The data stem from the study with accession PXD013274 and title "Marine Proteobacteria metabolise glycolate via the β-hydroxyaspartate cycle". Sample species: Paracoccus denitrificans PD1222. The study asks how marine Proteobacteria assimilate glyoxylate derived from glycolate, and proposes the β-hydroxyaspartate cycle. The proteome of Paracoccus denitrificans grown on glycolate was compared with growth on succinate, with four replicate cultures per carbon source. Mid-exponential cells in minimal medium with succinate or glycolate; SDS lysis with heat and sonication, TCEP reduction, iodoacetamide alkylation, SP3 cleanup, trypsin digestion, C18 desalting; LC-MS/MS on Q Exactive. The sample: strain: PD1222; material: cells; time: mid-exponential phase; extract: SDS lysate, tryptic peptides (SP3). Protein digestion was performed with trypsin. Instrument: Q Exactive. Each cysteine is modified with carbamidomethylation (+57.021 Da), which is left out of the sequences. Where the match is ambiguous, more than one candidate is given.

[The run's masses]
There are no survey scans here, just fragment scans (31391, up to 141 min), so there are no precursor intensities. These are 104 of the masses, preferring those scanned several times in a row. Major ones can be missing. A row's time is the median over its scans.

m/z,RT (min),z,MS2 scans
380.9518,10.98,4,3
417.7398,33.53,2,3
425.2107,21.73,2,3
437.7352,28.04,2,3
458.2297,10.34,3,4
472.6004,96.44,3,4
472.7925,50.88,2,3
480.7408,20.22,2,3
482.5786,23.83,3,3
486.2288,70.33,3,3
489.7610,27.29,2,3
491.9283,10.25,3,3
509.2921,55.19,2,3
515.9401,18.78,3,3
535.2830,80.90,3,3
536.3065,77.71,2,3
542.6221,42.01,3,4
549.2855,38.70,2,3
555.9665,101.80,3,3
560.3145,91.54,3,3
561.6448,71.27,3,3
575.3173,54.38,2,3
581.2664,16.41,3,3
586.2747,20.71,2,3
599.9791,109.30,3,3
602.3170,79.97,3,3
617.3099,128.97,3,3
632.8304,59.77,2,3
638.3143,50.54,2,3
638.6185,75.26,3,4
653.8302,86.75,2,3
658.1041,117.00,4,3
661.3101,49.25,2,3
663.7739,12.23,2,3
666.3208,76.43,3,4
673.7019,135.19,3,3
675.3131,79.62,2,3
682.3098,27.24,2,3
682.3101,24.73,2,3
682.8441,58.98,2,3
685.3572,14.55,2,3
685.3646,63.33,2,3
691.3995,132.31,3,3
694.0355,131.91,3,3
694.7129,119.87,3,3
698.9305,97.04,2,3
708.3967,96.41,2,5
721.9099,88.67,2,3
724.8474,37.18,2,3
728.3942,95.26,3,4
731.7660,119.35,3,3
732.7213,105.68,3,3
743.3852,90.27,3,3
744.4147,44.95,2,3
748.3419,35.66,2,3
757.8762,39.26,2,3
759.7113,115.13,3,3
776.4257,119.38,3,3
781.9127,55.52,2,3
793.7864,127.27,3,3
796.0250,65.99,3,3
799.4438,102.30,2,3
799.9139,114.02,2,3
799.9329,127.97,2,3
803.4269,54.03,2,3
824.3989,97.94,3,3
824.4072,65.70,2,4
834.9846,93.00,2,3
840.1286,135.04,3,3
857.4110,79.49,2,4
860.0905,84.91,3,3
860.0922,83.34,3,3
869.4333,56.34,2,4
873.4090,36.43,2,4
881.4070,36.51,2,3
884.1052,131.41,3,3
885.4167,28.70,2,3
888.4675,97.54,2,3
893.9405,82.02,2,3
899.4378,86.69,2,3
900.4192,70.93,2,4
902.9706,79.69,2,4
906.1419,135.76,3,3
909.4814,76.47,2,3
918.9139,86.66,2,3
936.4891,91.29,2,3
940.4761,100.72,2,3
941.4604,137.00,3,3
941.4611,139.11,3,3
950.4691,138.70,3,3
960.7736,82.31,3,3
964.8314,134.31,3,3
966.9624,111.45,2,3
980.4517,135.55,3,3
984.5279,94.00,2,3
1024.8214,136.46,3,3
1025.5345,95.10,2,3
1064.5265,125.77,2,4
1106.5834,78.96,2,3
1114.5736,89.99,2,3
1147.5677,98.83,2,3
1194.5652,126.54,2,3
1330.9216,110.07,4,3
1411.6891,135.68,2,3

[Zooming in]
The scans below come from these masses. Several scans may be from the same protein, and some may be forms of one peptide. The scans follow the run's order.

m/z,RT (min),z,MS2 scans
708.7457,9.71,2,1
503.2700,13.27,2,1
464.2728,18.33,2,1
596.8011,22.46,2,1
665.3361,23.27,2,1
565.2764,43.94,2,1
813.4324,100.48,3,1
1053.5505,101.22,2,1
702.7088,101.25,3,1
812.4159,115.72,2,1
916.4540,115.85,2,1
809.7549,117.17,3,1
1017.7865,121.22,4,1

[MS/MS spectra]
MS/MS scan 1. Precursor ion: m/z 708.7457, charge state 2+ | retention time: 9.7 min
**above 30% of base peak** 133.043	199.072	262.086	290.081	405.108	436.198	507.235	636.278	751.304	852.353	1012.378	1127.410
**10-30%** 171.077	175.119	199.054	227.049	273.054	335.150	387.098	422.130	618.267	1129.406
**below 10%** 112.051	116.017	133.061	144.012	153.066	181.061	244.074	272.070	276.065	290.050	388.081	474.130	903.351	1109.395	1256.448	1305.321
Annotation:
ion	m/z
a1	133.04
y1	175.12
a2	262.09
b2-H2O	272.07
int(DC)	276.07
b2	290.08
y2	335.15
b3-H2O	387.10
b3	405.11
y3	436.20
y4	507.24
y5-H2O	618.27
y5	636.28
y6	751.30
y7	852.35
y8	1012.38
y9-H2O	1109.40
y9	1127.41
y10	1256.45
ID: CEDCTDEATCR [0.99]

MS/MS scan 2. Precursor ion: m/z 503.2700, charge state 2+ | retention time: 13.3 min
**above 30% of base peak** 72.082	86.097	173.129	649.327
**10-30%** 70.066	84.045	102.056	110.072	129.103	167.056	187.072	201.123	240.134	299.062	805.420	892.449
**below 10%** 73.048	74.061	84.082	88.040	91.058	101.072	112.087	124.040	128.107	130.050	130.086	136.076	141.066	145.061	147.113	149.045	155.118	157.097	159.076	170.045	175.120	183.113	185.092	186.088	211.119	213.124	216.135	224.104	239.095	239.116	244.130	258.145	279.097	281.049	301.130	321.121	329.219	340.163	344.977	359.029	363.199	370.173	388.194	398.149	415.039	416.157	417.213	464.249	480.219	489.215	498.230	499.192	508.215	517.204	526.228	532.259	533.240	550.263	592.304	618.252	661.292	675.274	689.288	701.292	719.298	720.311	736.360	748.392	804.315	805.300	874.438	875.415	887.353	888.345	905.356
Annotation:
ion	m/z
imm(V)	72.08
imm(T)	74.06
imm(Q-NH3)	84.05
imm(L/I)	86.10
imm(Q)	101.07
imm(R-NH3)	112.09
int(GV-CO)	129.10
int(SG)	145.06
int(GV)	157.10
a2	173.13
y1	175.12
b2-H2O	183.11
int(GQ)	186.09
b2	201.12
b3-H2O	240.13
int(SGV)	244.13
b3	258.15
y3	363.20
y4	464.25
y5	592.30
y6	649.33
y7	748.39
y8	805.42
y9-H2O	874.44
y9-NH3	875.42
y9	892.45
ID: ISGVGQTTSR [0.99]

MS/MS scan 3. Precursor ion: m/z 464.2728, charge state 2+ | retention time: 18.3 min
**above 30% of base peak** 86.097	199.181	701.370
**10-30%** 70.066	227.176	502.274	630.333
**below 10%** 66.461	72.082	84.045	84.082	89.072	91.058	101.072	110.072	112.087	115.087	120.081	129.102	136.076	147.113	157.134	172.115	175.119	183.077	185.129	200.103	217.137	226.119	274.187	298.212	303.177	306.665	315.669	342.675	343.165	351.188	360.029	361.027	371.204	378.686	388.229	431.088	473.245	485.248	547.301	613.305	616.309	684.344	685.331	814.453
Annotation:
ion	m/z
imm(V)	72.08
imm(Q-NH3)	84.05
imm(L/I)	86.10
imm(Q)	101.07
imm(R-NH3)	112.09
int(LA-CO)	157.13
y1	175.12
int(LA)	185.13
a2	199.18
int(AQ)	200.10
b2	227.18
y2	274.19
b3	298.21
y5²⁺	315.67
y6-NH3²⁺	342.68
y6²⁺	351.19
y3-NH3	371.20
y3	388.23
y4-NH3	485.25
y4	502.27
y5-NH3	613.31
y5	630.33
y6-NH3	684.34
y6	701.37
y7	814.45
ID: LLAQNNVR [0.99]

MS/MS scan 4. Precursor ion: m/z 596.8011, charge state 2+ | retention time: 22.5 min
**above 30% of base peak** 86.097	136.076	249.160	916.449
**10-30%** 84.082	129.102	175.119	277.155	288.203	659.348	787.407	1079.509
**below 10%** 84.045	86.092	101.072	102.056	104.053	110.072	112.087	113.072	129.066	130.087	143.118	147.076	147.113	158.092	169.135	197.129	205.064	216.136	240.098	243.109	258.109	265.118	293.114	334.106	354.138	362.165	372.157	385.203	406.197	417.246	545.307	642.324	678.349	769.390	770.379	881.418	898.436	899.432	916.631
Annotation:
ion	m/z
imm(E-H2O)	84.05
imm(L/I)	86.10
imm(Q)	101.07
imm(E)	102.06
imm(R-NH3)	112.09
imm(Y)	136.08
y1-NH3	158.09
y1	175.12
int(EQ-H2O)	240.10
int(QN)	243.11
a2	249.16
int(EQ)	258.11
int(YE-CO)	265.12
b2	277.16
y2	288.20
int(YE)	293.11
y6-H2O²⁺	385.20
b3	406.20
y3	417.25
y4	545.31
y5-NH3	642.32
y5	659.35
y6-H2O	769.39
y6-NH3	770.38
y6	787.41
y7-H2O	898.44
y7	916.45
y8	1079.51
ID: LYEQNQELR [0.80] / IYEQNQELR [0.20]
These differ only by I and L, which have the same mass.

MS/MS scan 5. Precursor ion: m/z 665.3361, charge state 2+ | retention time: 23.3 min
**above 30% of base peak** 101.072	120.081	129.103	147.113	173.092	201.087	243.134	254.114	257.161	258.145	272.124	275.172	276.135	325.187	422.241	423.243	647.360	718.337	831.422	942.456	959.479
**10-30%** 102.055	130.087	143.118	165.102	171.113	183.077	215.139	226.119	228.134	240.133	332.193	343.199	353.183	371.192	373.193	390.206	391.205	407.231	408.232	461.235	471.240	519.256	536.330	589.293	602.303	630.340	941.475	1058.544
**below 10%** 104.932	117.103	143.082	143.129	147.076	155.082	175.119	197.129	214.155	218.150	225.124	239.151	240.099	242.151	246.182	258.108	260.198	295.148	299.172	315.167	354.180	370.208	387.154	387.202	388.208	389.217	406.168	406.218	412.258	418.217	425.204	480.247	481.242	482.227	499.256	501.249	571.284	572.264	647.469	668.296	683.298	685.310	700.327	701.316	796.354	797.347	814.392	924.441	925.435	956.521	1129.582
Annotation:
ion	m/z
imm(Q)	101.07
a1	102.06
y1-H2O	129.10
y1-NH3	130.09
y1	147.11
a2	173.09
b2-H2O	183.08
b2	201.09
y2	218.15
int(AAV)	242.15
b3-H2O	254.11
b3	272.12
int(AVQ)	299.17
y3-NH3	315.17
y3	332.19
a4	343.20
b4-H2O	353.18
int(AAVQ)	370.21
b4	371.19
int(EQE)	387.15
int(AVQL)	412.26
y4	461.24
y8-H2O²⁺	471.24
y8²⁺	480.25
b5-H2O	481.24
b5-NH3	482.23
b5	499.26
y5-H2O	571.28
y5-NH3	572.26
y5	589.29
y6-H2O	700.33
y6-NH3	701.32
y6	718.34
y7-NH3	814.39
y7	831.42
y8-H2O	941.48
y8-NH3	942.46
y8	959.48
y9	1058.54
y10	1129.58
ID: EAAVQLEQENAK [0.99]

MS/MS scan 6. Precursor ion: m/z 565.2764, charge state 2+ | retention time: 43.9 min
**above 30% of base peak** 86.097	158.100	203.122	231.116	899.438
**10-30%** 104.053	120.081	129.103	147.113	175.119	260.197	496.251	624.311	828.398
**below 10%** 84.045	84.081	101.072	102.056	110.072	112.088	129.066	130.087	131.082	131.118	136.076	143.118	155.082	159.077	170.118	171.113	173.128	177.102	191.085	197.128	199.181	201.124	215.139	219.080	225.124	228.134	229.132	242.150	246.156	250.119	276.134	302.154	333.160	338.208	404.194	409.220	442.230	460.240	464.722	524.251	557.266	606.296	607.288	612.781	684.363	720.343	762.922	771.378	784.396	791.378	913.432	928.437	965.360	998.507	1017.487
Annotation:
ion	m/z
imm(Q-NH3)	84.05
imm(Q)	101.07
imm(M)	104.05
imm(R-NH3)	112.09
imm(F)	120.08
int(AG)	129.07
imm(Y)	136.08
int(VA-CO)	143.12
int(VA)	171.11
y1	175.12
a2	203.12
int(VAG)	228.13
y2-NH3	229.13
b2	231.12
y2	246.16
int(FQ)	276.13
b3	302.15
int(AGFQ)	404.19
y3	409.22
y4	496.25
y5-H2O	606.30
y5-NH3	607.29
y5	624.31
y6	771.38
y7	828.40
y8	899.44
y9	998.51
ID: MVAGFQSYAR [0.99]

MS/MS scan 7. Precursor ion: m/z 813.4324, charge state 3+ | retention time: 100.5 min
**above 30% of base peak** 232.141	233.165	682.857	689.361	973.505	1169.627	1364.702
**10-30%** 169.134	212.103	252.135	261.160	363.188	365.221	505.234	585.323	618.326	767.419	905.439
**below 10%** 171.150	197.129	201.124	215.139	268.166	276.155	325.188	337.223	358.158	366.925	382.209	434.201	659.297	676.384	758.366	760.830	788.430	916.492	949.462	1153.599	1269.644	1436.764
Annotation:
ion	m/z
int(PV-CO)	169.13
a2	171.15
int(PV)	197.13
y2	232.14
int(PPG)	252.14
b3-H2O	268.17
int(PPGL)	365.22
int(PVGQ)	382.21
y4	434.20
y5	505.23
y12²⁺	585.32
y6	618.33
b8	659.30
y7	689.36
b9	758.37
y16²⁺	767.42
y8	788.43
b10	905.44
y9	916.49
y10	973.51
y12	1169.63
b14	1269.64
y15	1436.76
ID: VVSSGDGGVFPPGLPVGQVALASDGR [0.90]

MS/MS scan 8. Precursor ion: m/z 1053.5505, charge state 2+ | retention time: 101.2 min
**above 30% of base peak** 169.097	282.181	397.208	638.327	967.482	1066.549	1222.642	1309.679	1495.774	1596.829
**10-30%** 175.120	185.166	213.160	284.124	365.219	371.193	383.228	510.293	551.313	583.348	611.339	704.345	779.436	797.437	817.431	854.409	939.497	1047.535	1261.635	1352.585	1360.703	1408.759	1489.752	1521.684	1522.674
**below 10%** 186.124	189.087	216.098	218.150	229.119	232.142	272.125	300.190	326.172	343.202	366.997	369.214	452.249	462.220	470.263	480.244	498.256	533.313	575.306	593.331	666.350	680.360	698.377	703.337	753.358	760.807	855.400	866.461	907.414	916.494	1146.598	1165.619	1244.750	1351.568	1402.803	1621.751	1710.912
Annotation:
ion	m/z
int(PA)	169.10
y1	175.12
int(VL-CO)	185.17
int(TS)	189.09
int(VL)	213.16
b2	229.12
int(PAL)	282.18
int(DPA)	284.12
b3	326.17
a4	369.21
int(PALT)	383.23
b4	397.21
int(PALTS)	470.26
b5	510.29
a6	583.35
b6-H2O	593.33
b6	611.34
y6	638.33
b7-H2O	680.36
b7	698.38
y7	753.36
b8-H2O	779.44
b8	797.44
y8	854.41
b9-H2O	866.46
y19²⁺	939.50
y9	967.48
y10	1066.55
y11	1165.62
y12	1222.64
y13	1309.68
y14	1408.76
y15	1495.77
y16	1596.83
ID: IDPALTSVSGVVLTDSGTAFR [0.90]

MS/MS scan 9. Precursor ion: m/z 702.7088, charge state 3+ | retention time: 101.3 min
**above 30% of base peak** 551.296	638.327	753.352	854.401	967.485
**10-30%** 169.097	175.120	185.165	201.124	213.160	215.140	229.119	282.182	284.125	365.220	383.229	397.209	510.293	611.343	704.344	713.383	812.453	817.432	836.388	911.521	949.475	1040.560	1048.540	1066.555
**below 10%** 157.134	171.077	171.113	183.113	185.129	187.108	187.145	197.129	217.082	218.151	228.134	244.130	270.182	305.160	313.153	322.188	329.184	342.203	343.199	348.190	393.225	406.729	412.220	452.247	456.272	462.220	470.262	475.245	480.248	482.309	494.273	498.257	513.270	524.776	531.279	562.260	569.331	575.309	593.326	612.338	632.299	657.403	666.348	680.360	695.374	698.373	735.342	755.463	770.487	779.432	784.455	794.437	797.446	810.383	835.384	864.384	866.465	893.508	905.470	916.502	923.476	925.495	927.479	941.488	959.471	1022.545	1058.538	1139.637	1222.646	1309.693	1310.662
The same neutral mass as scan 8, at another charge and at about the same time. Recurring here: that scan's b8, y1, y6, y7, y8, y9, y10 and y12.
Annotation:
ion	m/z
int(AL-CO)	157.13
int(PA)	169.10
y1	175.12
int(AL)	185.13
int(VL-CO)	185.17
int(SV)	187.11
int(LT-CO)	187.15
int(LT-H2O)	197.13
a2	201.12
int(VL)	213.16
int(LT)	215.14
int(TD)	217.08
b2	229.12
int(VSG)	244.13
int(PAL)	282.18
int(DPA)	284.13
y2-NH3	305.16
y2	322.19
int(VSGV)	343.20
int(PALT)	383.23
y3	393.23
b4	397.21
int(PALTS)	470.26
y9-H2O²⁺	475.25
y4	494.27
b5	510.29
y10-H2O²⁺	524.78
y5	551.30
int(PALTSV)	569.33
b6-H2O	593.33
b6	611.34
y6	638.33
b7-H2O	680.36
b7	698.37
y7-H2O	735.34
y7	753.35
b8-H2O	779.43
b8	797.45
y8-H2O	836.39
y8	854.40
b9-H2O	866.47
b10-H2O	923.48
b10	941.49
y9-H2O	949.48
y9	967.49
b11-H2O	1022.55
b11	1040.56
y10-H2O	1048.54
y10	1066.56
b12	1139.64
y12	1222.65
ID: IDPALTSVSGVVLTDSGTAFR [0.99]

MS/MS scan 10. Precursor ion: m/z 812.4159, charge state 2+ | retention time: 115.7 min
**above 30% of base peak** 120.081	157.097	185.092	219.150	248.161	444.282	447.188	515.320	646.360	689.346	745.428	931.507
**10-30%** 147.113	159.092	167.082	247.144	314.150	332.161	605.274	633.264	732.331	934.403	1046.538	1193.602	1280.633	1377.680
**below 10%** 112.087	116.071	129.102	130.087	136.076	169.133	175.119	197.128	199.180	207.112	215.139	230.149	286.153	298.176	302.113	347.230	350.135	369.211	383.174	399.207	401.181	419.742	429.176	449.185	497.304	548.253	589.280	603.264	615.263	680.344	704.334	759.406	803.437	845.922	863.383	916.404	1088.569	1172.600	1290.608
Annotation:
ion	m/z
imm(F)	120.08
y1-H2O	129.10
y1-NH3	130.09
y1	147.11
int(PS-CO)	157.10
imm(W)	159.09
int(PS-H2O)	167.08
int(VP-CO)	169.13
int(PS)	185.09
int(VP)	197.13
a2	219.15
y2-H2O	230.15
b2	247.14
y2	248.16
int(WV)	286.15
int(PVT)	298.18
int(DW)	302.11
int(PSF-H2O)	314.15
int(PSF)	332.16
y3	347.23
int(SFD)	350.14
int(APVT)	369.21
int(VMAP)	399.21
int(DWV)	401.18
y4	444.28
int(PSFD)	447.19
int(FDW)	449.19
y5-H2O	497.30
y5	515.32
int(FDWV)	548.25
int(PSFDW)	633.26
y6	646.36
y12-H2O²⁺	680.34
y12²⁺	689.35
int(PSFDWV)	732.33
y7	745.43
y8	931.51
y9	1046.54
y10	1193.60
y11	1280.63
y12	1377.68
ID: FVPSFDWVMAPVTK [0.99]

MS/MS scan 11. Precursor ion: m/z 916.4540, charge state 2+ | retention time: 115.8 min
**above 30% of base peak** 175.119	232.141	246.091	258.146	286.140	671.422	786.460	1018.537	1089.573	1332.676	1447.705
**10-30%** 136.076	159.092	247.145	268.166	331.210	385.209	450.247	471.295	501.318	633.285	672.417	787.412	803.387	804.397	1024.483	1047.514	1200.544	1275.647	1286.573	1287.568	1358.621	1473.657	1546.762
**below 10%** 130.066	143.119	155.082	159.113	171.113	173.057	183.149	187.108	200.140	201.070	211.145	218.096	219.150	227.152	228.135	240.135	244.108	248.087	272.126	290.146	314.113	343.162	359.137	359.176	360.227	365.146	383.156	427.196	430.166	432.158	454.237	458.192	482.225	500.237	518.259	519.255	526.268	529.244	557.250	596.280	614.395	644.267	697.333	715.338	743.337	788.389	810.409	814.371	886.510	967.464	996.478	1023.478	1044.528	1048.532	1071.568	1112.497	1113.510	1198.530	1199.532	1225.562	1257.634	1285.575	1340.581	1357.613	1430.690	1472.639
Annotation:
ion	m/z
int(GI-CO)	143.12
imm(W)	159.09
int(GI)	171.11
b2	173.06
y1	175.12
int(GLG)	228.14
y2	232.14
int(GW)	244.11
a3	258.15
int(VDG)	272.13
b3	286.14
y3	331.21
int(DGLG)	343.16
int(DGW)	359.14
b4	385.21
y9-H2O²⁺	450.25
b5-H2O	482.23
b5	500.24
y5	501.32
y6	614.40
y7	671.42
a7	715.34
b7	743.34
b8	814.37
y10	1018.54
y11-H2O	1071.57
y11	1089.57
y12-H2O	1257.63
y12	1275.65
y13	1332.68
y14	1447.71
y15	1546.76
ID: DGIVDGWATMDGLGLVGR [0.99]

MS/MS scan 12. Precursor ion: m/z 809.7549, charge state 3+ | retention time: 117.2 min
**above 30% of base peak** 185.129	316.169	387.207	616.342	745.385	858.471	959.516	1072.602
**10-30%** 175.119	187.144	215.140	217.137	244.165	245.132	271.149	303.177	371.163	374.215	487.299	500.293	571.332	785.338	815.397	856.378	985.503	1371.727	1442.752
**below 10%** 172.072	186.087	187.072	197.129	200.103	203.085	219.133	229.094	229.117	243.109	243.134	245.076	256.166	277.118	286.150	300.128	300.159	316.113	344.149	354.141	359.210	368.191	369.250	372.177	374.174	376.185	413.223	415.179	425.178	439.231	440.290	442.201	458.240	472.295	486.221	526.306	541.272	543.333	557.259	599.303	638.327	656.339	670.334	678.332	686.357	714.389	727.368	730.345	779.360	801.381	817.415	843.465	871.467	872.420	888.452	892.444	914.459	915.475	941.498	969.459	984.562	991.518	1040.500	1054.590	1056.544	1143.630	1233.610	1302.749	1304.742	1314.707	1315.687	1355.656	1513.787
Annotation:
ion	m/z
int(GN)	172.07
y1	175.12
b2	185.13
int(NA)	186.09
int(AD)	187.07
int(LT-CO)	187.14
int(LT-H2O)	197.13
int(AQ)	200.10
int(MA)	203.09
int(LT)	215.14
int(LM-CO)	217.14
int(GGN)	229.09
int(EV)	229.12
int(GNA)	243.11
int(IE)	243.13
int(DE)	245.08
int(LM)	245.13
int(ALA)	256.17
y2-NH3	286.15
int(AGGN)	300.13
y5-NH3²⁺	300.16
y2	303.18
int(ADE)	316.11
b3	316.17
int(DEV)	344.15
a4	359.21
int(IEE)	372.18
y3	374.22
b4	387.21
a5	472.30
y4	487.30
b5	500.29
a6	543.33
b6	571.33
y5	616.34
b7	686.36
y6-H2O	727.37
y6	745.39
b8	815.40
y7	858.47
y17²⁺	871.47
b9	914.46
y8-H2O	941.50
y8	959.52
b10	985.50
y9-H2O	1054.59
b11	1056.54
y9	1072.60
y10	1143.63
y12	1314.71
b15	1355.66
y13	1371.73
y14	1442.75
y15	1513.79
ID: ALMALADEVAAGGNALTIEEIAQR [0.99]

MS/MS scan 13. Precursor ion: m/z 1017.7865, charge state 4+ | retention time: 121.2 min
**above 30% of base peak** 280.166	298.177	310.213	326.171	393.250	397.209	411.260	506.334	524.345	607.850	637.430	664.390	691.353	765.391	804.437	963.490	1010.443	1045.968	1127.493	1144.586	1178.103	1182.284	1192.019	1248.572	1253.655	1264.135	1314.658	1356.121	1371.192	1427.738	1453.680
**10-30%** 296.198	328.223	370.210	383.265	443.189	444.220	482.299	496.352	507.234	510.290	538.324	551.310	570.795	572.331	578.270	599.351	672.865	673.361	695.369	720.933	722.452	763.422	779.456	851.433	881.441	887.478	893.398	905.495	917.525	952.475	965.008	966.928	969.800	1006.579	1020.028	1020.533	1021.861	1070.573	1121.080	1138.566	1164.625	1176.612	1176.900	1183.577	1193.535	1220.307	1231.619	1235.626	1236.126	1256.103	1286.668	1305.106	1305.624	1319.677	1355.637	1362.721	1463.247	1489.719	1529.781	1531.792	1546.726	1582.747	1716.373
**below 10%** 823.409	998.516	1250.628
Annotation:
ion	m/z
int(PVT-H2O)	280.17
int(PVT)	298.18
b3	310.21
int(TIL)	328.22
a4	383.27
b4-H2O	393.25
int(PALD)	397.21
b4	411.26
y4	444.22
a5	496.35
b5-H2O	506.33
int(PSGQH)	507.23
b5	524.35
y10²⁺	570.80
b11²⁺	572.33
int(PSGQHA)	578.27
b12²⁺	607.85
b6	637.43
b13²⁺	664.39
b14²⁺	720.93
y13²⁺	765.39
b18-H2O²⁺	905.50
y17²⁺	963.49
y18²⁺	1020.03
y18²⁺ iso1	1020.53
y19²⁺	1070.57
y20²⁺	1121.08
y32³⁺	1144.59
y21²⁺	1178.10
y33³⁺	1182.28
y22²⁺	1235.63
y22²⁺ iso1	1236.13
y35³⁺	1253.66
y23²⁺	1264.14
y36³⁺	1286.67
y24²⁺	1314.66
y25²⁺	1371.19
y26²⁺	1427.74
y27²⁺	1463.25
y13	1529.78
y28²⁺	1531.79
y32²⁺	1716.37
ID: IPVTILPSGQHALLTGDNTTLPALDFIESPENLRPGDR [0.98]

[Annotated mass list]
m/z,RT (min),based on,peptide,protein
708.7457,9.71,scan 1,CEDCTDEATCR,"Transcriptional regulator, BadM/Rrf2 family (A1B5V2)"
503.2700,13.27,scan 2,ISGVGQTTSR,Cell shape-determining protein MreC (A1B9A5)
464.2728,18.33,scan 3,LLAQNNVR,Cell shape-determining protein MreC (A1B9A5)
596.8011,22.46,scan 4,LYEQNQELR (I or L uncertain),Cell shape-determining protein MreC (A1B9A5)
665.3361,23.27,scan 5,EAAVQLEQENAK,Cell shape-determining protein MreC (A1B9A5)
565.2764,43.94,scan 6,MVAGFQSYAR,Cell shape-determining protein MreC (A1B9A5)
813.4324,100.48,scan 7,VVSSGDGGVFPPGLPVGQVALASDGR,Cell shape-determining protein MreC (A1B9A5)
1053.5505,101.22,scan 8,IDPALTSVSGVVLTDSGTAFR,Cell shape-determining protein MreC (A1B9A5)
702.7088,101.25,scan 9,IDPALTSVSGVVLTDSGTAFR,Cell shape-determining protein MreC (A1B9A5)
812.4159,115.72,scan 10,FVPSFDWVMAPVTK,Cell shape-determining protein MreC (A1B9A5)
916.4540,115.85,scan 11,DGIVDGWATMDGLGLVGR,Cell shape-determining protein MreC (A1B9A5)
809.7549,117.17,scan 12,ALMALADEVAAGGNALTIEEIAQR,"Transcriptional regulator, BadM/Rrf2 family (A1B5V2)"
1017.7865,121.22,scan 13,IPVTILPSGQHALLTGDNTTLPALDFIESPENLRPGDR,Cell shape-determining protein MreC (A1B9A5)

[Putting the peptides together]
- Scans 1 and 12: 2 peptides of Transcriptional regulator, BadM/Rrf2 family (Pden_2812, A1B5V2). These scans cover residues 23-46 and 113-123 of its 159 residues.
- Scans 2, 3, 4, 5, 6, 7, 8, 9, 10, 11 and 13: 10 peptides of Cell shape-determining protein MreC (Pden_4033, A1B9A5). These scans cover residues 49-62, 66-84, 95-135, 146-173 and 184-247 of its 310 residues.